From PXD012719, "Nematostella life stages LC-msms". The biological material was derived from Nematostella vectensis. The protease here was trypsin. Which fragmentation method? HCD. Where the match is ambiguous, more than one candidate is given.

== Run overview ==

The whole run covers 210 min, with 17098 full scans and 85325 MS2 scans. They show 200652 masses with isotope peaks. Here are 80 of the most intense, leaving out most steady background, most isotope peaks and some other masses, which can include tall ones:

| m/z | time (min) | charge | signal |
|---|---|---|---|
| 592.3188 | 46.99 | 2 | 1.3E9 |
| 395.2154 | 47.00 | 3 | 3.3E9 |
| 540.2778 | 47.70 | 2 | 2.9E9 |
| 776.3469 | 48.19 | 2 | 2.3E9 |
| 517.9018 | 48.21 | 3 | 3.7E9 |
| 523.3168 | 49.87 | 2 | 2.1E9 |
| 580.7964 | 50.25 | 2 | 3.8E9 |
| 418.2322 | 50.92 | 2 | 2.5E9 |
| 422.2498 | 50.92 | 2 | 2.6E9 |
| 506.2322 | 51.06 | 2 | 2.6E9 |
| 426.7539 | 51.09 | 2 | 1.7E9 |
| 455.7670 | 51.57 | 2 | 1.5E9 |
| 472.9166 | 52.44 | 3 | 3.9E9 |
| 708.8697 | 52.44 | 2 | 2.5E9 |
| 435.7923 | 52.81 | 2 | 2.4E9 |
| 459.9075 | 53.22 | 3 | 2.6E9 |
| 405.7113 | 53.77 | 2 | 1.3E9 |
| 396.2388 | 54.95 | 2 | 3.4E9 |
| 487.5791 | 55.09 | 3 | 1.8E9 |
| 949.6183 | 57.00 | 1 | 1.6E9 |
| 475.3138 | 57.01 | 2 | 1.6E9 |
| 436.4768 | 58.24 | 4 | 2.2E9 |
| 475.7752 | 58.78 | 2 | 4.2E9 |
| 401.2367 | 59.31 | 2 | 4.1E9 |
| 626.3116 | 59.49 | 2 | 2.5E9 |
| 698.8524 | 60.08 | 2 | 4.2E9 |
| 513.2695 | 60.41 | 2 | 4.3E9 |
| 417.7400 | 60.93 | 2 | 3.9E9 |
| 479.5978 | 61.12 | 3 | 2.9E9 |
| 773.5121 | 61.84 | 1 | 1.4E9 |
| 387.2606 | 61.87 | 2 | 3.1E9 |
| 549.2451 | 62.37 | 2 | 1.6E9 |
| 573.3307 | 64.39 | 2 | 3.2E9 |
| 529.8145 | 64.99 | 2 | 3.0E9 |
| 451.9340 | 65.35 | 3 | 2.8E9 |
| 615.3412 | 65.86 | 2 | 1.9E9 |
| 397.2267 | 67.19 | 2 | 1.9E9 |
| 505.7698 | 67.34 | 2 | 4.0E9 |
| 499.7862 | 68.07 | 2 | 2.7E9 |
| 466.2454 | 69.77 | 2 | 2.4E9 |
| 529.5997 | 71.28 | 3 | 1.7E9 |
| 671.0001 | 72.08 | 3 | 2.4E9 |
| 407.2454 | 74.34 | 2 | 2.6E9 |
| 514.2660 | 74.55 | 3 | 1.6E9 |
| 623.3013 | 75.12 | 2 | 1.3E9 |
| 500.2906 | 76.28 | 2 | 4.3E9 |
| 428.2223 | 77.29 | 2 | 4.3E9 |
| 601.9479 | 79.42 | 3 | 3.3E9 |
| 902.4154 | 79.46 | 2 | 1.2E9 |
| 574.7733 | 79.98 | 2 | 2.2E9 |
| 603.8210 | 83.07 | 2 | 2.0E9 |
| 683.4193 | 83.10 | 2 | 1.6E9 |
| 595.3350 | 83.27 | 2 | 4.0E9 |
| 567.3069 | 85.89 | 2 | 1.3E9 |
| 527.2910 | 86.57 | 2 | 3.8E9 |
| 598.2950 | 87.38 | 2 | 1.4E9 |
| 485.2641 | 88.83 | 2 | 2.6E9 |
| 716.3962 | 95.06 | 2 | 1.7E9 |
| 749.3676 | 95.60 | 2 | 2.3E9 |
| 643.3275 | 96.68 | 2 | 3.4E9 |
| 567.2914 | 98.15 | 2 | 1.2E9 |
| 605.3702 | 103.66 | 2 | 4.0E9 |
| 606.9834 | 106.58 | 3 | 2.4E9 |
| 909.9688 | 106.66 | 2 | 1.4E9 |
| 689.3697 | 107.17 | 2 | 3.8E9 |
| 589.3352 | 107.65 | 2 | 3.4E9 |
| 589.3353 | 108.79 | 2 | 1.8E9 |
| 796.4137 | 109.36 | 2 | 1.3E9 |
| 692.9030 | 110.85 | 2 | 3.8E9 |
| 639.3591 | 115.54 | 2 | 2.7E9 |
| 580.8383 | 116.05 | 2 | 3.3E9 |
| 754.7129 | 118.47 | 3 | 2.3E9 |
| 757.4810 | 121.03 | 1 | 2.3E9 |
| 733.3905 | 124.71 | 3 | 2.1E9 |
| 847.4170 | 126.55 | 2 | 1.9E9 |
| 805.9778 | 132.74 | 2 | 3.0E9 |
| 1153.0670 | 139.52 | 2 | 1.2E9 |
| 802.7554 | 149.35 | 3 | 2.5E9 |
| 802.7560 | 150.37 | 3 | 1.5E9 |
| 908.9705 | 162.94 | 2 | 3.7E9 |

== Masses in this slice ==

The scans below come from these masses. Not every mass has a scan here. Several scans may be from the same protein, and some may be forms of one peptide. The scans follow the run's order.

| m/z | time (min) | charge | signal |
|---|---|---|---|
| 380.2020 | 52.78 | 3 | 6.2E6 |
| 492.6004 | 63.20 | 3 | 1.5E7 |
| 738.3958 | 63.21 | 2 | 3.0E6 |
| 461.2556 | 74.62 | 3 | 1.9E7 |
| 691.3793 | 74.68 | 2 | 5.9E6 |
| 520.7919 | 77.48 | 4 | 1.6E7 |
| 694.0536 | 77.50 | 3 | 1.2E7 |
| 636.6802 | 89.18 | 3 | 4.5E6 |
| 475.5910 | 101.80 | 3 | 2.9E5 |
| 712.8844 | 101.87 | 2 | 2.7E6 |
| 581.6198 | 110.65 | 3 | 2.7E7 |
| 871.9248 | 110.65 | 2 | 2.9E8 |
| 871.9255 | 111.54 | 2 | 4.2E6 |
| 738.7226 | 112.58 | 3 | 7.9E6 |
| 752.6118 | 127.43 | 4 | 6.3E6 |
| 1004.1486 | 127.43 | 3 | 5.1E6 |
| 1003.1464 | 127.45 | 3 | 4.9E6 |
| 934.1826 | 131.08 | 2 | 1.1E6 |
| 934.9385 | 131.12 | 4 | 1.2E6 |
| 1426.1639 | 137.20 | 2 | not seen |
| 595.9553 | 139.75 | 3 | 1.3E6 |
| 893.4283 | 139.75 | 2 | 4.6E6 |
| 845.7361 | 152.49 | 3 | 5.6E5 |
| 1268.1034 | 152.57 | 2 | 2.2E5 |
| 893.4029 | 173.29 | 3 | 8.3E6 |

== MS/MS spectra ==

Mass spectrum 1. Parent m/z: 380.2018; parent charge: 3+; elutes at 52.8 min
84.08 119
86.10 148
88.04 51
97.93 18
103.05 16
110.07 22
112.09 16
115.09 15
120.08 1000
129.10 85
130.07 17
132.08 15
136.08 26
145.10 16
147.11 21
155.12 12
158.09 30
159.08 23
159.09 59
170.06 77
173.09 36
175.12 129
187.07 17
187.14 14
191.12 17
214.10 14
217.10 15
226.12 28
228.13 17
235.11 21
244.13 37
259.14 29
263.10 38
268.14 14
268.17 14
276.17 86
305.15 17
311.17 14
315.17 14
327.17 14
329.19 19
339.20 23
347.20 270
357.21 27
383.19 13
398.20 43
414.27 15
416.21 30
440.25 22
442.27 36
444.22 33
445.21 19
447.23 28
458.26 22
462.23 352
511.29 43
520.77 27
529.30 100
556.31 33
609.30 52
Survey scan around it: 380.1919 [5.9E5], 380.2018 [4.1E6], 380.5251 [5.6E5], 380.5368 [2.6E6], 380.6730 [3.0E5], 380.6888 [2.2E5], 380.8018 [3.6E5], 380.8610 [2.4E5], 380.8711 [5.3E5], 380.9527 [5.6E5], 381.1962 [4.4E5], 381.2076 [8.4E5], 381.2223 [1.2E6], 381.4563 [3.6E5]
Proposed sequence: DKITAFDATR picked at isotope +1
How sure: firm, 99%
Runners-up: none
Peak identities:
84.08 119 imm. K-NH3
86.10 148 imm. L/I
88.04 51 a1
97.93 18 none
103.05 16 none
110.07 22 none
112.09 16 imm. R-NH3
115.09 15 none
120.08 1000 imm. F
129.10 85 none
130.07 17 none
132.08 15 none
136.08 26 none
145.10 16 int. TA-CO
147.11 21 none
155.12 12 none
158.09 30 y1-NH3
159.08 23 int. DA-CO
159.09 59 none
170.06 77 none
173.09 36 int. TA
175.12 129 y1
187.07 17 int. DA
187.14 14 none
191.12 17 none
214.10 14 none
217.10 15 none
226.12 28 b2-H2O
228.13 17 none
235.11 21 int. FD-CO
244.13 37 b2
259.14 29 y2-NH3
263.10 38 int. FD
268.14 14 none
268.17 14 none
276.17 86 y2
305.15 17 y5^2
311.17 14 none
315.17 14 none
327.17 14 none
329.19 19 y3-H2O
339.20 23 b3-H2O
347.20 270 y3
357.21 27 b3
383.19 13 none
398.20 43 none
414.27 15 int. KITA
416.21 30 none
440.25 22 b4-H2O
442.27 36 none
444.22 33 y4-H2O
445.21 19 y4-NH3
447.23 28 none
458.26 22 b4
462.23 352 y4
511.29 43 b5-H2O
520.77 27 none
529.30 100 b5
556.31 33 none
609.30 52 y5

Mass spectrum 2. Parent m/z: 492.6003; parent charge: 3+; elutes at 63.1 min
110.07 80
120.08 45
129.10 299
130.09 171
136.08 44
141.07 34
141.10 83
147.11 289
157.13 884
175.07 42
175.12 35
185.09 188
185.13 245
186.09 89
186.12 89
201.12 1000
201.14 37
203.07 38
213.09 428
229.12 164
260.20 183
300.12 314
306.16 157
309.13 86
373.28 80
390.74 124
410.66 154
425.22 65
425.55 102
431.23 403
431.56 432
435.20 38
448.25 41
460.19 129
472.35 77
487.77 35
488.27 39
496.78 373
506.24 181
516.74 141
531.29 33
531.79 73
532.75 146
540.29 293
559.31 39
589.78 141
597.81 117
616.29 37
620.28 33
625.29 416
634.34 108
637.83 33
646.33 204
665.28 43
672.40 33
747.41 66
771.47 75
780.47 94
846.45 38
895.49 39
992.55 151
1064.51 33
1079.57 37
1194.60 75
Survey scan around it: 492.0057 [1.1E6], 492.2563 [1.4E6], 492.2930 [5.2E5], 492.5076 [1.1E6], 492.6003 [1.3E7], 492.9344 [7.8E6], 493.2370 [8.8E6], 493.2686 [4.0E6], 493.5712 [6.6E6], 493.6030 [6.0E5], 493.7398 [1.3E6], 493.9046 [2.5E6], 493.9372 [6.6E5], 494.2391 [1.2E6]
Proposed sequence: ALPDSPDGNHVLLK
How sure: firm, 99%
Runners-up: none
Peak identities:
110.07 80 imm. H
120.08 45 none
129.10 299 y1-H2O
130.09 171 y1-NH3
136.08 44 none
141.07 34 none
141.10 83 none
147.11 289 y1
157.13 884 a2
175.07 42 none
175.12 35 none
185.09 188 none
185.13 245 b2
186.09 89 none
186.12 89 none
201.12 1000 none
201.14 37 none
203.07 38 none
213.09 428 none
229.12 164 none
260.20 183 y2
300.12 314 int. PDS
306.16 157 none
309.13 86 int. GNH
373.28 80 y3
390.74 124 y7^2
410.66 154 none
425.22 65 none
425.55 102 none
431.23 403 y12^3
431.56 432 y12^3 13C
435.20 38 none
448.25 41 y8^2
460.19 129 none
472.35 77 y4
487.77 35 y9-H2O^2
488.27 39 y9-NH3^2
496.78 373 y9^2
506.24 181 none
516.74 141 none
531.29 33 y10-H2O^2
531.79 73 none
532.75 146 none
540.29 293 y10^2
559.31 39 none
589.78 141 none
597.81 117 y11^2
616.29 37 none
620.28 33 int. PDGNHV
625.29 416 none
634.34 108 none
637.83 33 none
646.33 204 y12^2
665.28 43 none
672.40 33 none
747.41 66 none
771.47 75 none
780.47 94 y7
846.45 38 none
895.49 39 y8
992.55 151 y9
1064.51 33 none
1079.57 37 y10
1194.60 75 none

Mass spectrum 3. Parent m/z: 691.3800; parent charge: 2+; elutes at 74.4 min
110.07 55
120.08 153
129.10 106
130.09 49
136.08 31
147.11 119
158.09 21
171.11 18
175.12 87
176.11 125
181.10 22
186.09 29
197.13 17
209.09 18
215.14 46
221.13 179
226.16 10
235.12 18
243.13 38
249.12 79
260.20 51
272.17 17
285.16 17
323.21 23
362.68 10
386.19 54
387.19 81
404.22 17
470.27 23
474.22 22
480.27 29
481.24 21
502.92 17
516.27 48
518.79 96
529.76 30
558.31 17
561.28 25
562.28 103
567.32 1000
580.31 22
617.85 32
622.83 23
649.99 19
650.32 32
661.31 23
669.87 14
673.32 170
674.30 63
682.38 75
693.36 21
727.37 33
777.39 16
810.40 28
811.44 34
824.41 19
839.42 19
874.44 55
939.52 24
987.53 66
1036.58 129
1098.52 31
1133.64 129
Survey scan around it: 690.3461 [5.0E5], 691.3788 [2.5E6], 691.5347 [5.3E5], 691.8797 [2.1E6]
Proposed sequence: FTPPKQEFFLK
How sure: firm, 99%
Runners-up: none
Peak identities:
110.07 55 none
120.08 153 imm. F
129.10 106 y1-H2O
130.09 49 y1-NH3
136.08 31 none
147.11 119 y1
158.09 21 none
171.11 18 none
175.12 87 none
176.11 125 none
181.10 22 none
186.09 29 none
197.13 17 none
209.09 18 none
215.14 46 none
221.13 179 a2
226.16 10 int. PK
235.12 18 none
243.13 38 none
249.12 79 b2
260.20 51 y2
272.17 17 none
285.16 17 none
323.21 23 int. PPK
362.68 10 none
386.19 54 none
387.19 81 none
404.22 17 none
470.27 23 y7^2
474.22 22 none
480.27 29 none
481.24 21 none
502.92 17 none
516.27 48 none
518.79 96 y8^2
529.76 30 none
558.31 17 y9-H2O^2
561.28 25 none
562.28 103 none
567.32 1000 y9^2
580.31 22 int. PPKQE
617.85 32 y10^2
622.83 23 none
649.99 19 none
650.32 32 none
661.31 23 none
669.87 14 none
673.32 170 none
674.30 63 none
682.38 75 prec-H2O^2
693.36 21 none
727.37 33 none
777.39 16 int. PKQEFF
810.40 28 none
811.44 34 y6
824.41 19 none
839.42 19 none
874.44 55 none
939.52 24 none
987.53 66 none
1036.58 129 y8
1098.52 31 none
1133.64 129 y9

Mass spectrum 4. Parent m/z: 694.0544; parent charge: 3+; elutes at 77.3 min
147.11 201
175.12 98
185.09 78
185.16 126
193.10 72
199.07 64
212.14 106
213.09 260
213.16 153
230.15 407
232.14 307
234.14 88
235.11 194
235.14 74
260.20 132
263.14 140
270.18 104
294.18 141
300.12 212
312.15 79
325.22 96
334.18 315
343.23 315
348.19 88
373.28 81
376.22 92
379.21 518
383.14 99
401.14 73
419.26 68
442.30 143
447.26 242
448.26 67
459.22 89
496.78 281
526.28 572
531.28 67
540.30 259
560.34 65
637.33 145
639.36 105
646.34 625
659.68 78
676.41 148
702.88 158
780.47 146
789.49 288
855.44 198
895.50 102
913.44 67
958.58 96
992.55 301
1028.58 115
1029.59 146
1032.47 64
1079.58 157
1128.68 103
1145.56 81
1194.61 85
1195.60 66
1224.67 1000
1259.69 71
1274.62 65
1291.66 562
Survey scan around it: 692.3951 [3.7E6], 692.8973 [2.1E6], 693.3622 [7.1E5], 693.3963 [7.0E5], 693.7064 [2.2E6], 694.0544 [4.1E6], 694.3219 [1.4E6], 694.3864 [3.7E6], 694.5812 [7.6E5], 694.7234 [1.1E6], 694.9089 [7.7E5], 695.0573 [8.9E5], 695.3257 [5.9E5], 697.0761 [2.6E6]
Against scan 2, this peptide measures about 604.36 Da heavier. Shared peaks include that scan's y7, y8, y8^2, y9, y9^2, y10, y10^2 and y12^2. Moved by the same mass: that scan's b2 to 789.49 (b7 here).
Proposed sequence: TKIVYALPDSPDGNHVLLK
How sure: firm, 99%
Runners-up: none
Peak identities:
147.11 201 y1
175.12 98 none
185.09 78 int. SP
185.16 126 int. IV-CO
193.10 72 none
199.07 64 none
212.14 106 b2-H2O
213.09 260 int. PD
213.16 153 int. IV
230.15 407 b2
232.14 307 none
234.14 88 none
235.11 194 int. YA
235.14 74 int. VY-CO
260.20 132 y2
263.14 140 int. VY
270.18 104 none
294.18 141 b5-H2O^2
300.12 212 int. PDS
312.15 79 none
325.22 96 b3-H2O
334.18 315 int. VYA
343.23 315 b3
348.19 88 int. YAL
373.28 81 y3
376.22 92 int. IVY
379.21 518 none
383.14 99 none
401.14 73 none
419.26 68 none
442.30 143 b4
447.26 242 int. IVYA
448.26 67 y8^2
459.22 89 none
496.78 281 y9^2
526.28 572 none
531.28 67 none
540.30 259 y10^2
560.34 65 none
637.33 145 y12-H2O^2
639.36 105 none
646.34 625 y12^2
659.68 78 none
676.41 148 b6
702.88 158 y13^2
780.47 146 y7
789.49 288 b7
855.44 198 none
895.50 102 y8
913.44 67 none
958.58 96 none
992.55 301 y9
1028.58 115 none
1029.59 146 none
1032.47 64 none
1079.58 157 y10
1128.68 103 none
1145.56 81 none
1194.61 85 y11
1195.60 66 none
1224.67 1000 none
1259.69 71 none
1274.62 65 none
1291.66 562 y12

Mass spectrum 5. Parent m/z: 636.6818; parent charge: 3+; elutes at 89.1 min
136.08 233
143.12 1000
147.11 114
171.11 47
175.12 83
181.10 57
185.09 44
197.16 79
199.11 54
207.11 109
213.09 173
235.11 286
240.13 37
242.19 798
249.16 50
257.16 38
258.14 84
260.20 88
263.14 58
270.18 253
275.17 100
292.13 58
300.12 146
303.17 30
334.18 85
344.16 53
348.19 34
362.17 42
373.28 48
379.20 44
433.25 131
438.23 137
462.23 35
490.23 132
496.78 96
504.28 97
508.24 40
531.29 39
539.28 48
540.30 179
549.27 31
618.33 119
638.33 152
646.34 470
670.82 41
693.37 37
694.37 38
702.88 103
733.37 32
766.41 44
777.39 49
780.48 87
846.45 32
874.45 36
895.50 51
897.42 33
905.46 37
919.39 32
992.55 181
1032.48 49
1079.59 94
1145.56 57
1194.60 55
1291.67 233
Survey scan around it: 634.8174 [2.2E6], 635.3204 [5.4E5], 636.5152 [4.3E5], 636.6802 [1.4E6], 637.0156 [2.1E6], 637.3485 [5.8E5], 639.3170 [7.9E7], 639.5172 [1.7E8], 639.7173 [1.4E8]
Relative to scan 4, this peptide measures about 172.12 Da lighter. Recurring here: that scan's y9, y9^2, y10, y10^2, y11, y12, y12^2 and y13^2. Moved by the same mass: scan 4's b3 to 171.11 (b1 here), b4 to 270.18 (b2 here), b6 to 504.28 (b4 here).
Proposed sequence: (cam)-IVYALPDSPDGNHVLLK
How sure: good, 90%
Runners-up: none
Peak identities:
136.08 233 imm. Y
143.12 1000 a1
147.11 114 y1
171.11 47 b1
175.12 83 none
181.10 57 none
185.09 44 int. SP
197.16 79 none
199.11 54 none
207.11 109 int. YA-CO
213.09 173 int. PD
235.11 286 int. YA
240.13 37 none
242.19 798 a2
249.16 50 none
257.16 38 none
258.14 84 none
260.20 88 y2
263.14 58 int. VY
270.18 253 b2
275.17 100 none
292.13 58 none
300.12 146 int. PDS
303.17 30 none
334.18 85 int. VYA
344.16 53 none
348.19 34 int. YAL
362.17 42 none
373.28 48 y3
379.20 44 none
433.25 131 b3
438.23 137 none
462.23 35 none
490.23 132 none
496.78 96 y9^2
504.28 97 b4
508.24 40 none
531.29 39 y10-H2O^2
539.28 48 none
540.30 179 y10^2
549.27 31 none
618.33 119 none
638.33 152 none
646.34 470 y12^2
670.82 41 none
693.37 37 none
694.37 38 y13-NH3^2
702.88 103 y13^2
733.37 32 none
766.41 44 none
777.39 49 none
780.48 87 y7
846.45 32 none
874.45 36 none
895.50 51 y8
897.42 33 none
905.46 37 none
919.39 32 none
992.55 181 y9
1032.48 49 none
1079.59 94 y10
1145.56 57 none
1194.60 55 y11
1291.67 233 y12

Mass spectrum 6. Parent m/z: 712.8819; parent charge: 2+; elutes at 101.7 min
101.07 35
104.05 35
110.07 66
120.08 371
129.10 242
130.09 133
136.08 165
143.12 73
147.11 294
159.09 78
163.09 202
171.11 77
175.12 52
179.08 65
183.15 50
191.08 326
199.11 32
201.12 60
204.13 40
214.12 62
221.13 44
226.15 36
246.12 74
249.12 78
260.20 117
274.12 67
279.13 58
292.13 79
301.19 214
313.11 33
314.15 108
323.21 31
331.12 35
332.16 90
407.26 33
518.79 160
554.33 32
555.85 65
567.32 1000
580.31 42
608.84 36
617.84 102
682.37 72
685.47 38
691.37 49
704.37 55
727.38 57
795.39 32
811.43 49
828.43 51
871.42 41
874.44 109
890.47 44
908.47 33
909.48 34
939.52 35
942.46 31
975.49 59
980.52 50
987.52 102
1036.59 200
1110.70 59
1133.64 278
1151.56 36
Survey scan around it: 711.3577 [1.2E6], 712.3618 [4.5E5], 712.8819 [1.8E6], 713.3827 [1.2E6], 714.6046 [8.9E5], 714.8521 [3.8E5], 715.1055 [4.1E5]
Relative to scan 3, the neutral mass is about 43.00 Da heavier. Recurring here: scan 3's y1, y2, y6, y8, y8^2, y9, y9^2 and y10^2. Moved by the same mass: scan 3's b2 to 292.13.
Proposed sequence: (carb)-FTPPKQEFFLK
How sure: good, 85%
Runners-up: none
Peak identities:
101.07 35 imm. Q
104.05 35 none
110.07 66 none
120.08 371 imm. F
129.10 242 y1-H2O
130.09 133 y1-NH3
136.08 165 none
143.12 73 none
147.11 294 y1
159.09 78 none
163.09 202 a1
171.11 77 int. TP-CO
175.12 52 none
179.08 65 none
183.15 50 none
191.08 326 b1
199.11 32 int. TP
201.12 60 none
204.13 40 none
214.12 62 none
221.13 44 none
226.15 36 int. PK
246.12 74 none
249.12 78 none
260.20 117 y2
274.12 67 b2-H2O
279.13 58 none
292.13 79 b2
301.19 214 none
313.11 33 none
314.15 108 none
323.21 31 int. PPK
331.12 35 none
332.16 90 none
407.26 33 y3
518.79 160 y8^2
554.33 32 y4
555.85 65 none
567.32 1000 y9^2
580.31 42 int. PPKQE
608.84 36 y10-H2O^2
617.84 102 y10^2
682.37 72 none
685.47 38 none
691.37 49 none
704.37 55 prec-NH3^2
727.38 57 int. PPKQEF
795.39 32 none
811.43 49 y6
828.43 51 none
871.42 41 none
874.44 109 none
890.47 44 none
908.47 33 none
909.48 34 none
939.52 35 none
942.46 31 none
975.49 59 none
980.52 50 none
987.52 102 none
1036.59 200 y8
1110.70 59 none
1133.64 278 y9
1151.56 36 none

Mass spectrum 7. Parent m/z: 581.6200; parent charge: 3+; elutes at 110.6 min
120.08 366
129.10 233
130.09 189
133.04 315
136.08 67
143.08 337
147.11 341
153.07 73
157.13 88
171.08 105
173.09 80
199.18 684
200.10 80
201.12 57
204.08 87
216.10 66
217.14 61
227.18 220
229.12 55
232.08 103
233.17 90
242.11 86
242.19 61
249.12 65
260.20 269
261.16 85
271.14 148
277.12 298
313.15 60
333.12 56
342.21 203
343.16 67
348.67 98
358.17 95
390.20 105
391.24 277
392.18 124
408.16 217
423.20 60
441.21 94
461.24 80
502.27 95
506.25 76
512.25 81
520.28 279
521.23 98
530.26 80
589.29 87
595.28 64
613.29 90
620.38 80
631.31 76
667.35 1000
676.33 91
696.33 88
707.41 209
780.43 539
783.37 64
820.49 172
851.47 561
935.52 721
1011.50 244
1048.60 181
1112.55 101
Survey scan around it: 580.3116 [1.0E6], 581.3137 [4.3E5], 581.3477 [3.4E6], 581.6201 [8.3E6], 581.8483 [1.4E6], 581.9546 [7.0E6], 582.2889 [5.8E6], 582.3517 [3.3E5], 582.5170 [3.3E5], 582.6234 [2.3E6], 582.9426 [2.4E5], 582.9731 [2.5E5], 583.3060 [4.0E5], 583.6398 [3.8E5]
Proposed sequence: AAQSTATTC(cam)AIFEMLK
How sure: firm, 99%
Runners-up: none
Peak identities:
120.08 366 imm. F
129.10 233 y1-H2O
130.09 189 y1-NH3
133.04 315 imm. C(cam)
136.08 67 none
143.08 337 b2
147.11 341 y1
153.07 73 none
157.13 88 none
171.08 105 none
173.09 80 int. TA
199.18 684 none
200.10 80 int. AQ
201.12 57 none
204.08 87 int. C(cam)A-CO
216.10 66 int. QS
217.14 61 none
227.18 220 none
229.12 55 none
232.08 103 int. C(cam)A
233.17 90 int. IF-CO
242.11 86 none
242.19 61 y2-H2O
249.12 65 int. FE-CO
260.20 269 y2
261.16 85 int. IF
271.14 148 b3
277.12 298 int. FE
313.15 60 none
333.12 56 int. TC(cam)A
342.21 203 none
343.16 67 none
348.67 98 none
358.17 95 b4
390.20 105 int. IFE
391.24 277 y3
392.18 124 none
408.16 217 int. FEM
423.20 60 none
441.21 94 b5-H2O
461.24 80 int. AIFE
502.27 95 y4-H2O
506.25 76 y8^2
512.25 81 b6-H2O
520.28 279 y4
521.23 98 none
530.26 80 b6
589.29 87 none
595.28 64 none
613.29 90 b7-H2O
620.38 80 none
631.31 76 b7
667.35 1000 y5
676.33 91 none
696.33 88 none
707.41 209 none
780.43 539 y6
783.37 64 none
820.49 172 none
851.47 561 y7
935.52 721 none
1011.50 244 y8
1048.60 181 none
1112.55 101 y9

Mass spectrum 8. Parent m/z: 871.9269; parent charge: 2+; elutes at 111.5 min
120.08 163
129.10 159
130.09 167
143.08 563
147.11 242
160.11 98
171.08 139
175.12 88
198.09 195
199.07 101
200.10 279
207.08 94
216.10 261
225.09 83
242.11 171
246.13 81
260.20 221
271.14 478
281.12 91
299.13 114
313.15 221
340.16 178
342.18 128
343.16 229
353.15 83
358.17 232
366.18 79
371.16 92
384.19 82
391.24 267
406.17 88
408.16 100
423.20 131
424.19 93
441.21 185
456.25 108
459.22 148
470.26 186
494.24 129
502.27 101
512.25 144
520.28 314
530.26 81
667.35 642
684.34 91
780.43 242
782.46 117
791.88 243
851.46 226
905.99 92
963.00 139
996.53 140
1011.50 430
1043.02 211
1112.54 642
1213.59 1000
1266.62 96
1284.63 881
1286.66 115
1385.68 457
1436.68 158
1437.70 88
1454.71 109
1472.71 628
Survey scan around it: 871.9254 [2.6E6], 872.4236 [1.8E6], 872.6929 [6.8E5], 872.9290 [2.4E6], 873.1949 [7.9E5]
The same neutral mass as scan 7, at another charge. The peaks in common include that scan's y2, y3, y4, y5, y6, y7, y8 and y9.
Proposed sequence: AAQSTATTC(cam)AIFEMLK
How sure: firm, 99%
Runners-up: none
Peak identities:
120.08 163 imm. F
129.10 159 y1-H2O
130.09 167 y1-NH3
143.08 563 b2
147.11 242 y1
160.11 98 none
171.08 139 none
175.12 88 none
198.09 195 int. QS-H2O
199.07 101 none
200.10 279 int. AQ
207.08 94 none
216.10 261 int. QS
225.09 83 none
242.11 171 none
246.13 81 none
260.20 221 y2
271.14 478 b3
281.12 91 none
299.13 114 none
313.15 221 none
340.16 178 b4-H2O
342.18 128 none
343.16 229 none
353.15 83 none
358.17 232 b4
366.18 79 none
371.16 92 none
384.19 82 none
391.24 267 y3
406.17 88 none
408.16 100 int. FEM
423.20 131 none
424.19 93 none
441.21 185 b5-H2O
456.25 108 none
459.22 148 b5
470.26 186 none
494.24 129 none
502.27 101 y4-H2O
512.25 144 b6-H2O
520.28 314 y4
530.26 81 b6
667.35 642 y5
684.34 91 y12-H2O^2
780.43 242 y6
782.46 117 none
791.88 243 y14-H2O^2
851.46 226 y7
905.99 92 none
963.00 139 none
996.53 140 none
1011.50 430 y8
1043.02 211 none
1112.54 642 y9
1213.59 1000 y10
1266.62 96 y11-H2O
1284.63 881 y11
1286.66 115 none
1385.68 457 y12
1436.68 158 none
1437.70 88 none
1454.71 109 y13-H2O
1472.71 628 y13

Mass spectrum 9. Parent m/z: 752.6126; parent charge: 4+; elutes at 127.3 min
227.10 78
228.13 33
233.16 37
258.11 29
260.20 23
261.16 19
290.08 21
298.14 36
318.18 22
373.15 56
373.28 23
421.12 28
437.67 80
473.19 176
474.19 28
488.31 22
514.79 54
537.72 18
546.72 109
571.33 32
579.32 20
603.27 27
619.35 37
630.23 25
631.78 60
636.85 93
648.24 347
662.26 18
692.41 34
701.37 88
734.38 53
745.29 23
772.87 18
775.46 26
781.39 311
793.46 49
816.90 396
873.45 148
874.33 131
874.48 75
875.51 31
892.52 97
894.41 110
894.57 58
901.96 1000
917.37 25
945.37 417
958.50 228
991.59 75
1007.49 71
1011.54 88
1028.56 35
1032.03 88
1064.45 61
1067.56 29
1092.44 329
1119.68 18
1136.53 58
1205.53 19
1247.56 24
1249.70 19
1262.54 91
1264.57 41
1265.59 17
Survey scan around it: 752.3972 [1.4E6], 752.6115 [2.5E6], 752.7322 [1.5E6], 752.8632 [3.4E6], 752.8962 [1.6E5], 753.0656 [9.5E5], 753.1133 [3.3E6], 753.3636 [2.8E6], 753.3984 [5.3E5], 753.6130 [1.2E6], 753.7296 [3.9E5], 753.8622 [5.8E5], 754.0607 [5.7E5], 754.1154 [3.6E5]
Proposed sequence: RC(cam)ESDPEAFIGIAC(cam)EMIPLEVVC(cam)RR
How sure: firm, 99%
Runners-up: none
Peak identities:
227.10 78 int. PE
228.13 33 none
233.16 37 int. FI-CO
258.11 29 b4-H2O^2
260.20 23 none
261.16 19 int. FI
290.08 21 int. C(cam)E
298.14 36 int. PEA
318.18 22 int. FIG
373.15 56 b6^2
373.28 23 none
421.12 28 int. C(cam)EM
437.67 80 b7^2
473.19 176 b8^2
474.19 28 none
488.31 22 none
514.79 54 y8^2
537.72 18 b9-H2O^2
546.72 109 b9^2
571.33 32 y9^2
579.32 20 none
603.27 27 b10^2
619.35 37 none
630.23 25 b5-H2O
631.78 60 b11^2
636.85 93 y10^2
648.24 347 b5
662.26 18 none
692.41 34 none
701.37 88 y11^2
734.38 53 none
745.29 23 b6
772.87 18 y12-NH3^2
775.46 26 none
781.39 311 y12^2
793.46 49 none
816.90 396 y13^2
873.45 148 y14^2
874.33 131 b7
874.48 75 none
875.51 31 none
892.52 97 none
894.41 110 none
894.57 58 none
901.96 1000 y15^2
917.37 25 a8
945.37 417 b8
958.50 228 y16^2
991.59 75 none
1007.49 71 none
1011.54 88 y8-NH3
1028.56 35 y8
1032.03 88 y17^2
1064.45 61 a9
1067.56 29 y18^2
1092.44 329 b9
1119.68 18 none
1136.53 58 none
1205.53 19 b10
1247.56 24 none
1249.70 19 none
1262.54 91 b11
1264.57 41 none
1265.59 17 none

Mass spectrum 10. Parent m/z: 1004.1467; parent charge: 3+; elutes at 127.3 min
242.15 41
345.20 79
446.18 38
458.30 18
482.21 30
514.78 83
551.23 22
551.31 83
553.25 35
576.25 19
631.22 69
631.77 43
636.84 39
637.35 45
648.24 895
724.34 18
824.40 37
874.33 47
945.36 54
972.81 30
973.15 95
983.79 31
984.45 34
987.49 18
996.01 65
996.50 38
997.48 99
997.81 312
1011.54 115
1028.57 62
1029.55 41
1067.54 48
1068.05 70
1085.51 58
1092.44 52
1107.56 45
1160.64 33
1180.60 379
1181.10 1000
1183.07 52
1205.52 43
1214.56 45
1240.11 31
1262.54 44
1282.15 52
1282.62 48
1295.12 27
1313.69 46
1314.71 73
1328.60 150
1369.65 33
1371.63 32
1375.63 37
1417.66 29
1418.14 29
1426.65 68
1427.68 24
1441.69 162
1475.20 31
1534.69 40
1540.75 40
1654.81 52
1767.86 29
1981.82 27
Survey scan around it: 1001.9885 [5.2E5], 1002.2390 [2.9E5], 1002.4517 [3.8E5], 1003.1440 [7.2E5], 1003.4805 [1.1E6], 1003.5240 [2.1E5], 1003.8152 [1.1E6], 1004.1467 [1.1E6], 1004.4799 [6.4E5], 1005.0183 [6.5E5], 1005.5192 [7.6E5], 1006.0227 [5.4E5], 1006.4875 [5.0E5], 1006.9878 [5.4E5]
Proposed sequence: RC(cam)ESDPEAFIGIAC(cam)EMIPLEVVC(cam)RR picked at isotope +3
How sure: good, 90%
Runners-up: none
Peak identities:
242.15 41 int. GIA
345.20 79 y5^2
446.18 38 b3
458.30 18 none
482.21 30 none
514.78 83 y8^2
551.23 22 none
551.31 83 none
553.25 35 none
576.25 19 none
631.22 69 b5-NH3
631.77 43 b11^2
636.84 39 y10^2
637.35 45 y10^2 13C
648.24 895 b5
724.34 18 none
824.40 37 none
874.33 47 b7
945.36 54 b8
972.81 30 none
973.15 95 none
983.79 31 none
984.45 34 none
987.49 18 none
996.01 65 none
996.50 38 none
997.48 99 prec-NH3^3
997.81 312 none
1011.54 115 y8-NH3
1028.57 62 y8
1029.55 41 none
1067.54 48 y18^2
1068.05 70 y18^2 13C
1085.51 58 none
1092.44 52 b9
1107.56 45 none
1160.64 33 none
1180.60 379 y20^2
1181.10 1000 y20^2 13C
1183.07 52 none
1205.52 43 b10
1214.56 45 none
1240.11 31 none
1262.54 44 b11
1282.15 52 none
1282.62 48 none
1295.12 27 none
1313.69 46 none
1314.71 73 none
1328.60 150 none
1369.65 33 none
1371.63 32 none
1375.63 37 b12
1417.66 29 y24-NH3^2
1418.14 29 none
1426.65 68 none
1427.68 24 none
1441.69 162 none
1475.20 31 none
1534.69 40 none
1540.75 40 none
1654.81 52 none
1767.86 29 none
1981.82 27 none

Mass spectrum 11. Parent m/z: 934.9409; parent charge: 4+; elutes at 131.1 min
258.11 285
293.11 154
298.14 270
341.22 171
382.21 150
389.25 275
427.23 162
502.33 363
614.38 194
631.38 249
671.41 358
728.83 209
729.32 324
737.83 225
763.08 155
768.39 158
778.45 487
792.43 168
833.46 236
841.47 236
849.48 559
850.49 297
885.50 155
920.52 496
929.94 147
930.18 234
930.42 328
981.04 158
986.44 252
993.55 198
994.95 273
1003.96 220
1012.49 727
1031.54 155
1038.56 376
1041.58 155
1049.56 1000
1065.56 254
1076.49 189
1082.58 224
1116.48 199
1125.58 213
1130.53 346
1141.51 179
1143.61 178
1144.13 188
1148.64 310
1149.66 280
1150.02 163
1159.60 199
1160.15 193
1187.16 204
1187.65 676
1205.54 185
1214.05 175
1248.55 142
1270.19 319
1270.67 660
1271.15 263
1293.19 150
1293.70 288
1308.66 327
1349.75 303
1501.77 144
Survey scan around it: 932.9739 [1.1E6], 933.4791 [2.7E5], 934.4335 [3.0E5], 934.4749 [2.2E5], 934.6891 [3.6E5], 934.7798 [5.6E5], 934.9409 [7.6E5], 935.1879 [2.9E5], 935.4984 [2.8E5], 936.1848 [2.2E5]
Proposed sequence: QEFFLKDDAQHDPFWTYEQC(cam)VEAAFEIGGKK picked at isotope +3
How sure: good, 90%
Runners-up: none
Peak identities:
258.11 285 b2
293.11 154 none
298.14 270 none
341.22 171 none
382.21 150 none
389.25 275 y4
427.23 162 none
502.33 363 y5
614.38 194 none
631.38 249 y6
671.41 358 none
728.83 209 b12-H2O^2
729.32 324 b12-NH3^2
737.83 225 b12^2
763.08 155 none
768.39 158 none
778.45 487 y7
792.43 168 none
833.46 236 none
841.47 236 none
849.48 559 y8
850.49 297 none
885.50 155 none
920.52 496 y9
929.94 147 prec-NH3^4
930.18 234 none
930.42 328 none
981.04 158 none
986.44 252 none
993.55 198 none
994.95 273 b16-NH3^2
1003.96 220 none
1012.49 727 none
1031.54 155 y10-H2O
1038.56 376 none
1041.58 155 none
1049.56 1000 y10
1065.56 254 none
1076.49 189 b9-H2O
1082.58 224 none
1116.48 199 none
1125.58 213 none
1130.53 346 y19^2
1141.51 179 none
1143.61 178 none
1144.13 188 none
1148.64 310 y11
1149.66 280 none
1150.02 163 none
1159.60 199 none
1160.15 193 none
1187.16 204 none
1187.65 676 none
1205.54 185 b10-NH3
1214.05 175 none
1248.55 142 none
1270.19 319 none
1270.67 660 none
1271.15 263 none
1293.19 150 none
1293.70 288 none
1308.66 327 y12
1349.75 303 none
1501.77 144 none

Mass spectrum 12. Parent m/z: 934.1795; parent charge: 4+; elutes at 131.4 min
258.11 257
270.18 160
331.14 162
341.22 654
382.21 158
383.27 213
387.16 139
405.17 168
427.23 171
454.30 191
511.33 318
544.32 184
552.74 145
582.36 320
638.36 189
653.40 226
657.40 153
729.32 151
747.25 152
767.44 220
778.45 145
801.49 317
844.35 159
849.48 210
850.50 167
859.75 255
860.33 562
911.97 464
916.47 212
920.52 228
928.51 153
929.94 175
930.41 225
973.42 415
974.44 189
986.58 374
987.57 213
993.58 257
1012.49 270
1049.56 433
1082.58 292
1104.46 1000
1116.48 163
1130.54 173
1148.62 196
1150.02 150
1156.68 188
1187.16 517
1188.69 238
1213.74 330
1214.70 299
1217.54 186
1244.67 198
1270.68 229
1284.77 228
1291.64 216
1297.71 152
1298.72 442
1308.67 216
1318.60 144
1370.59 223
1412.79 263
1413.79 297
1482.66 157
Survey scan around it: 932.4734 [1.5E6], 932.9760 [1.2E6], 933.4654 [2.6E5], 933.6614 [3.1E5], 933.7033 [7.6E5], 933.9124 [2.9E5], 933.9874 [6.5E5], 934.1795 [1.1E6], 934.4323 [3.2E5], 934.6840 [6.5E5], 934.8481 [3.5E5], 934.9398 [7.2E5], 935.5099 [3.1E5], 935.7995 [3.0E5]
Proposed sequence: QEFFLKDDAQHDPFWTYEQC(cam)VEAAFEIGGKK
How sure: good, 90%
Runners-up: none
Peak identities:
258.11 257 b2
270.18 160 none
331.14 162 none
341.22 654 none
382.21 158 none
383.27 213 none
387.16 139 b3-H2O
405.17 168 b3
427.23 171 none
454.30 191 none
511.33 318 none
544.32 184 none
552.74 145 none
582.36 320 none
638.36 189 none
653.40 226 none
657.40 153 none
729.32 151 b12-NH3^2
747.25 152 none
767.44 220 none
778.45 145 y7
801.49 317 none
844.35 159 none
849.48 210 y8
850.50 167 none
859.75 255 none
860.33 562 none
911.97 464 none
916.47 212 none
920.52 228 y9
928.51 153 none
929.94 175 prec-NH3^4
930.41 225 none
973.42 415 none
974.44 189 none
986.58 374 none
987.57 213 none
993.58 257 none
1012.49 270 none
1049.56 433 y10
1082.58 292 none
1104.46 1000 none
1116.48 163 none
1130.54 173 y19^2
1148.62 196 y11
1150.02 150 none
1156.68 188 none
1187.16 517 none
1188.69 238 none
1213.74 330 none
1214.70 299 none
1217.54 186 none
1244.67 198 none
1270.68 229 none
1284.77 228 none
1291.64 216 y12-NH3
1297.71 152 none
1298.72 442 none
1308.67 216 y12
1318.60 144 none
1370.59 223 none
1412.79 263 none
1413.79 297 none
1482.66 157 none

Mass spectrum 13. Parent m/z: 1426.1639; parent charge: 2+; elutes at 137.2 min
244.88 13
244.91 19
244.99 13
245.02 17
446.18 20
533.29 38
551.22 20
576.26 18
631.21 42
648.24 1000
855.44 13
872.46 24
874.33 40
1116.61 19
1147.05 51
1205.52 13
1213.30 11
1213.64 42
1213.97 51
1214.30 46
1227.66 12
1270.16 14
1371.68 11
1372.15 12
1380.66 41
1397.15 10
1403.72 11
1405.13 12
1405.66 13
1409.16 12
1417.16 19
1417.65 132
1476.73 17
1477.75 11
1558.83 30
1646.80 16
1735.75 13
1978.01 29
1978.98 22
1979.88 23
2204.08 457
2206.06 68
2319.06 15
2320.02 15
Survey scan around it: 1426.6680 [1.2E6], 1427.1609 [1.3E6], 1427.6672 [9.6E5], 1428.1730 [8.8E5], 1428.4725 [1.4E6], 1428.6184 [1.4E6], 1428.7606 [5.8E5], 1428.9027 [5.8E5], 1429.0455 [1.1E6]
Relative to scan 9, the neutral mass is about 156.11 Da lighter. The peaks in common include scan 9's b5, b7 and b10. Shifted by that mass: scan 9's y8 to 872.46 (y7 here).
Proposed sequence: RC(cam)ESDPEAFIGIAC(cam)EMIPLEVVC(cam)R
How sure: good, 90%
Runners-up: none
Peak identities:
244.88 13 none
244.91 19 none
244.99 13 none
245.02 17 none
446.18 20 b3
533.29 38 y4
551.22 20 none
576.26 18 none
631.21 42 b5-NH3
648.24 1000 b5
855.44 13 y7-NH3
872.46 24 y7
874.33 40 b7
1116.61 19 y9
1147.05 51 none
1205.52 13 b10
1213.30 11 none
1213.64 42 none
1213.97 51 none
1214.30 46 none
1227.66 12 none
1270.16 14 none
1371.68 11 none
1372.15 12 none
1380.66 41 none
1397.15 10 none
1403.72 11 none
1405.13 12 none
1405.66 13 y11
1409.16 12 none
1417.16 19 prec-H2O^2
1417.65 132 prec-NH3^2
1476.73 17 y12
1477.75 11 none
1558.83 30 none
1646.80 16 y14
1735.75 13 b15
1978.01 29 y17
1978.98 22 none
1979.88 23 b17
2204.08 457 y19
2206.06 68 none
2319.06 15 b20
2320.02 15 none

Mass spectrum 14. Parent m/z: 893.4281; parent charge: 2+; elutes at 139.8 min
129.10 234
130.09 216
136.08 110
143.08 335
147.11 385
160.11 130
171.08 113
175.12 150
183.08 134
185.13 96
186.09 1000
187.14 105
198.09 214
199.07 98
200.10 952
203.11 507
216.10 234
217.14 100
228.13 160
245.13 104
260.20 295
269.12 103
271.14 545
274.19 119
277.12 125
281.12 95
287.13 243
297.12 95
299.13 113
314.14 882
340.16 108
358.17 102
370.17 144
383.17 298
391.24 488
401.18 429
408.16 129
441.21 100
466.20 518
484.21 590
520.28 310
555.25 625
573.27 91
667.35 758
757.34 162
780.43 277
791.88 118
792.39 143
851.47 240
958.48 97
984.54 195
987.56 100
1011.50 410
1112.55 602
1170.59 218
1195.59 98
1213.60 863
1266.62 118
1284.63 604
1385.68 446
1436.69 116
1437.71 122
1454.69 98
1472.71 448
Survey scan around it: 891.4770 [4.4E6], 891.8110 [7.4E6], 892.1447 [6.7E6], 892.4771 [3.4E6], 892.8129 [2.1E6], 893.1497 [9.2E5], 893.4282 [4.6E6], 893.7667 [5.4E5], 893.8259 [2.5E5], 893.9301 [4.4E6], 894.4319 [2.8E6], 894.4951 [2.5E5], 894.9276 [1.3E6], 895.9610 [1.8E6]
Compared with scan 8, the neutral mass is about 43.00 Da heavier. The peaks in common include scan 8's y6, y7, y8, y9, y10, y11, y12 and y13. Shifted by that mass: that scan's b2 to 186.09, b3 to 314.14, b4 to 401.18, b6 to 573.27.
Proposed sequence: (carb)-AAQSTATTC(cam)AIFEMLK
How sure: good, 85%
Runners-up: none
Peak identities:
129.10 234 y1-H2O
130.09 216 y1-NH3
136.08 110 none
143.08 335 none
147.11 385 y1
160.11 130 none
171.08 113 none
175.12 150 none
183.08 134 none
185.13 96 int. AI
186.09 1000 b2
187.14 105 none
198.09 214 int. QS-H2O
199.07 98 none
200.10 952 int. AQ
203.11 507 none
216.10 234 int. QS
217.14 100 int. ML-CO
228.13 160 none
245.13 104 int. ML
260.20 295 y2
269.12 103 int. AQS-H2O
271.14 545 none
274.19 119 none
277.12 125 int. FE
281.12 95 none
287.13 243 int. AQS
297.12 95 b3-NH3
299.13 113 none
314.14 882 b3
340.16 108 none
358.17 102 none
370.17 144 none
383.17 298 b4-H2O
391.24 488 y3
401.18 429 b4
408.16 129 int. FEM
441.21 100 none
466.20 518 none
484.21 590 b5-H2O
520.28 310 y4
555.25 625 b6-H2O
573.27 91 b6
667.35 758 y5
757.34 162 b8-H2O
780.43 277 y6
791.88 118 y14-H2O^2
792.39 143 y14-H2O^2 13C
851.47 240 y7
958.48 97 none
984.54 195 none
987.56 100 none
1011.50 410 y8
1112.55 602 y9
1170.59 218 none
1195.59 98 y10-H2O
1213.60 863 y10
1266.62 118 y11-H2O
1284.63 604 y11
1385.68 446 y12
1436.69 116 none
1437.71 122 none
1454.69 98 none
1472.71 448 y13

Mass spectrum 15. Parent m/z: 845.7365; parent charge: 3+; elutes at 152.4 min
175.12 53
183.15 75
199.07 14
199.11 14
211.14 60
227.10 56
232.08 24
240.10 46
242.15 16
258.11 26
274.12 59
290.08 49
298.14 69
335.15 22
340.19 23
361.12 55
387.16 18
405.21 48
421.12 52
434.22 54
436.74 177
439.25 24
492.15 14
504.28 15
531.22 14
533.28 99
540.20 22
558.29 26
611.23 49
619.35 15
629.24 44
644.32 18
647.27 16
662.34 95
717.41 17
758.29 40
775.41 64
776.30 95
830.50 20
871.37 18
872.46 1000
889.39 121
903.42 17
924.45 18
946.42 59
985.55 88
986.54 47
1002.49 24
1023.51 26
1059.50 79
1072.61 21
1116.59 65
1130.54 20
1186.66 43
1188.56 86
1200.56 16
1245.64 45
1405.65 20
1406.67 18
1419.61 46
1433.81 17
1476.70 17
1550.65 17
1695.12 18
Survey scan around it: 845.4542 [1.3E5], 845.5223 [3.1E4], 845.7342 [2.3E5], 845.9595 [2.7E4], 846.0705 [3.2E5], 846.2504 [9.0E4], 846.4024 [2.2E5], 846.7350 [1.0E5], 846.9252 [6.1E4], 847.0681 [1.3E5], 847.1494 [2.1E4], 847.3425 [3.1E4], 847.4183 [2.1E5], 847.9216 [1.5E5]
Relative to scan 13, this peptide measures about 316.13 Da lighter. The peaks in common include that scan's y4, y7, y9, y11 and y12. Moved by the same mass: that scan's b10 to 889.39 (b8 here), b15 to 1419.61 (b13 here).
Proposed sequence: ESDPEAFIGIAC(cam)EMIPLEVVC(cam)R
How sure: firm, 99%
Runners-up: none
Peak identities:
175.12 53 y1
183.15 75 int. IP-CO
199.07 14 b2-H2O
199.11 14 int. PE-CO
211.14 60 int. IP
227.10 56 int. PE
232.08 24 int. AC(cam)
240.10 46 none
242.15 16 int. GIA
258.11 26 none
274.12 59 none
290.08 49 int. C(cam)E
298.14 69 int. PEA
335.15 22 y2
340.19 23 int. PLE
361.12 55 int. AC(cam)E
387.16 18 none
405.21 48 none
421.12 52 int. C(cam)EM
434.22 54 y3
436.74 177 y7^2
439.25 24 int. PLEV
492.15 14 none
504.28 15 none
531.22 14 none
533.28 99 y4
540.20 22 b5-H2O
558.29 26 int. PEAFI
611.23 49 b6-H2O
619.35 15 none
629.24 44 b6
644.32 18 y5-H2O
647.27 16 none
662.34 95 y5
717.41 17 none
758.29 40 b7-H2O
775.41 64 y6
776.30 95 b7
830.50 20 none
871.37 18 b8-H2O
872.46 1000 y7
889.39 121 b8
903.42 17 none
924.45 18 none
946.42 59 b9
985.55 88 y8
986.54 47 none
1002.49 24 none
1023.51 26 none
1059.50 79 b10
1072.61 21 none
1116.59 65 y9
1130.54 20 b11
1186.66 43 none
1188.56 86 none
1200.56 16 none
1245.64 45 y10
1405.65 20 y11
1406.67 18 none
1419.61 46 b13
1433.81 17 none
1476.70 17 y12
1550.65 17 b14
1695.12 18 none

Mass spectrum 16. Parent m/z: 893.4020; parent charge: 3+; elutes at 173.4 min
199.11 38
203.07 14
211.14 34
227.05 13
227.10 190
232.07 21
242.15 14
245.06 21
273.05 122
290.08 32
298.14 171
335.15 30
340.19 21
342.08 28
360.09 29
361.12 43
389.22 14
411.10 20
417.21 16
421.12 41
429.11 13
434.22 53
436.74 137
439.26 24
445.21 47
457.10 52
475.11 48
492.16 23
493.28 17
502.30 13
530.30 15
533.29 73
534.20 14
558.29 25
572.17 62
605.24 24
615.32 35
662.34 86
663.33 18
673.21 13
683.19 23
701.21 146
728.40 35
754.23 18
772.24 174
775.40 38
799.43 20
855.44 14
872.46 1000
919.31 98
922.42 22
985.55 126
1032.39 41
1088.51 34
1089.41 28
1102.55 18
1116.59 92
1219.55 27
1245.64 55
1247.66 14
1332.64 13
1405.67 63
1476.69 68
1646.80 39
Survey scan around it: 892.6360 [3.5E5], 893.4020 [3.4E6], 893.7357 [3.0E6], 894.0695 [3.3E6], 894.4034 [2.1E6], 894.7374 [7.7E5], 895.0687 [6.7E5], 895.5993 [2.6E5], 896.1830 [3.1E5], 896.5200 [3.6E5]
Relative to scan 15, the neutral mass is about 143.00 Da heavier. Shared peaks include scan 15's y4, y7, y7^2, y8, y9, y10, y11 and y12. Shifted by that mass: that scan's b6 to 772.24 (b7 here), b7 to 919.31 (b8 here), b8 to 1032.39 (b9 here), b9 to 1089.41 (b10 here).
Proposed sequence: C(pyrocam)ESDPEAFIGIAC(cam)EMIPLEVVC(cam)R
How sure: fair, 75%
Runners-up: none
Peak identities:
199.11 38 int. PE-CO
203.07 14 int. SD
211.14 34 int. IP
227.05 13 none
227.10 190 int. PE
232.07 21 int. AC(cam)
242.15 14 int. GIA
245.06 21 a2
273.05 122 b2
290.08 32 int. C(cam)E
298.14 171 int. PEA
335.15 30 y2
340.19 21 int. PLE
342.08 28 b3-H2O
360.09 29 b3
361.12 43 int. AC(cam)E
389.22 14 int. AFIG
411.10 20 none
417.21 16 none
421.12 41 int. C(cam)EM
429.11 13 none
434.22 53 y3
436.74 137 y7^2
439.26 24 int. PLEV
445.21 47 int. PEAF
457.10 52 b4-H2O
475.11 48 b4
492.16 23 int. AC(cam)EM
493.28 17 y8^2
502.30 13 none
530.30 15 none
533.29 73 y4
534.20 14 int. C(cam)EMI
558.29 25 int. PEAFI
572.17 62 b5
605.24 24 none
615.32 35 int. PEAFIG
662.34 86 none
663.33 18 none
673.21 13 a6
683.19 23 b6-H2O
701.21 146 b6
728.40 35 none
754.23 18 b7-H2O
772.24 174 b7
775.40 38 none
799.43 20 none
855.44 14 y7-NH3
872.46 1000 y7
919.31 98 b8
922.42 22 none
985.55 126 y8
1032.39 41 b9
1088.51 34 none
1089.41 28 b10
1102.55 18 y19^2
1116.59 92 y9
1219.55 27 none
1245.64 55 y10
1247.66 14 none
1332.64 13 none
1405.67 63 y11
1476.69 68 y12
1646.80 39 y14

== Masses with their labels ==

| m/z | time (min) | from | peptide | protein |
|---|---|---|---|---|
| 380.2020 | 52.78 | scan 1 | DKITAFDATR picked at isotope +1 | PurE domain-containing protein (A7T273) |
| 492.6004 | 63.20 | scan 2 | ALPDSPDGNHVLLK | PurE domain-containing protein (A7T273) |
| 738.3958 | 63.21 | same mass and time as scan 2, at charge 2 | ALPDSPDGNHVLLK | PurE domain-containing protein (A7T273) |
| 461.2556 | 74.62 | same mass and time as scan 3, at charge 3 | FTPPKQEFFLK | PurE domain-containing protein (A7T273) |
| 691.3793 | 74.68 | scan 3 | FTPPKQEFFLK | PurE domain-containing protein (A7T273) |
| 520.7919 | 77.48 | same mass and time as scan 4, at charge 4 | TKIVYALPDSPDGNHVLLK | PurE domain-containing protein (A7T273) |
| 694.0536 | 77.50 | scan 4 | TKIVYALPDSPDGNHVLLK | PurE domain-containing protein (A7T273) |
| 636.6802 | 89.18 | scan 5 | (cam)-IVYALPDSPDGNHVLLK | PurE domain-containing protein (A7T273) |
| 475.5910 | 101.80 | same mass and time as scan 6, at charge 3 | (carb)-FTPPKQEFFLK | PurE domain-containing protein (A7T273) |
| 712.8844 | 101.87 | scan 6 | (carb)-FTPPKQEFFLK | PurE domain-containing protein (A7T273) |
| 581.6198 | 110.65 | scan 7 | AAQSTATTC(cam)AIFEMLK | PurE domain-containing protein (A7T273) |
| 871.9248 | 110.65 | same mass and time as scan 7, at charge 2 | AAQSTATTC(cam)AIFEMLK | PurE domain-containing protein (A7T273) |
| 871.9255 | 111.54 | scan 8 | AAQSTATTC(cam)AIFEMLK | PurE domain-containing protein (A7T273) |
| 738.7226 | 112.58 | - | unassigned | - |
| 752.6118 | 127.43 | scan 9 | RC(cam)ESDPEAFIGIAC(cam)EMIPLEVVC(cam)RR | PurE domain-containing protein (A7T273) |
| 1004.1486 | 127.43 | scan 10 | RC(cam)ESDPEAFIGIAC(cam)EMIPLEVVC(cam)RR picked at isotope +3 | PurE domain-containing protein (A7T273) |
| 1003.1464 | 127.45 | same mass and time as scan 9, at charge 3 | RC(cam)ESDPEAFIGIAC(cam)EMIPLEVVC(cam)RR | PurE domain-containing protein (A7T273) |
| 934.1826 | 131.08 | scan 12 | QEFFLKDDAQHDPFWTYEQC(cam)VEAAFEIGGKK | PurE domain-containing protein (A7T273) |
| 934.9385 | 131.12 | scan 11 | QEFFLKDDAQHDPFWTYEQC(cam)VEAAFEIGGKK picked at isotope +3 | PurE domain-containing protein (A7T273) |
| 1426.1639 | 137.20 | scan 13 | RC(cam)ESDPEAFIGIAC(cam)EMIPLEVVC(cam)R | PurE domain-containing protein (A7T273) |
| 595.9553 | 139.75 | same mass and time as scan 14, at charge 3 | (carb)-AAQSTATTC(cam)AIFEMLK | PurE domain-containing protein (A7T273) |
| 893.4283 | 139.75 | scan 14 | (carb)-AAQSTATTC(cam)AIFEMLK | PurE domain-containing protein (A7T273) |
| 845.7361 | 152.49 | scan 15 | ESDPEAFIGIAC(cam)EMIPLEVVC(cam)R | PurE domain-containing protein (A7T273) |
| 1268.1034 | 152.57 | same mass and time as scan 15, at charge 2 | ESDPEAFIGIAC(cam)EMIPLEVVC(cam)R | PurE domain-containing protein (A7T273) |
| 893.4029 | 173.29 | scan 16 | C(pyrocam)ESDPEAFIGIAC(cam)EMIPLEVVC(cam)R (uncertain) | PurE domain-containing protein (A7T273), if the peptide is right |

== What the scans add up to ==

- Scans 1, 2, 3, 4, 5, 6, 7, 8, 9, 10, 11, 12, 13, 14 and 15: 10 peptides of PurE domain-containing protein (NEMVEDRAFT_v1g142804, A7T273). These scans cover residues 12-30, 33-42, 50-65, 76-100 and 119-154 of its 421 residues. Scan 16 may belong here too.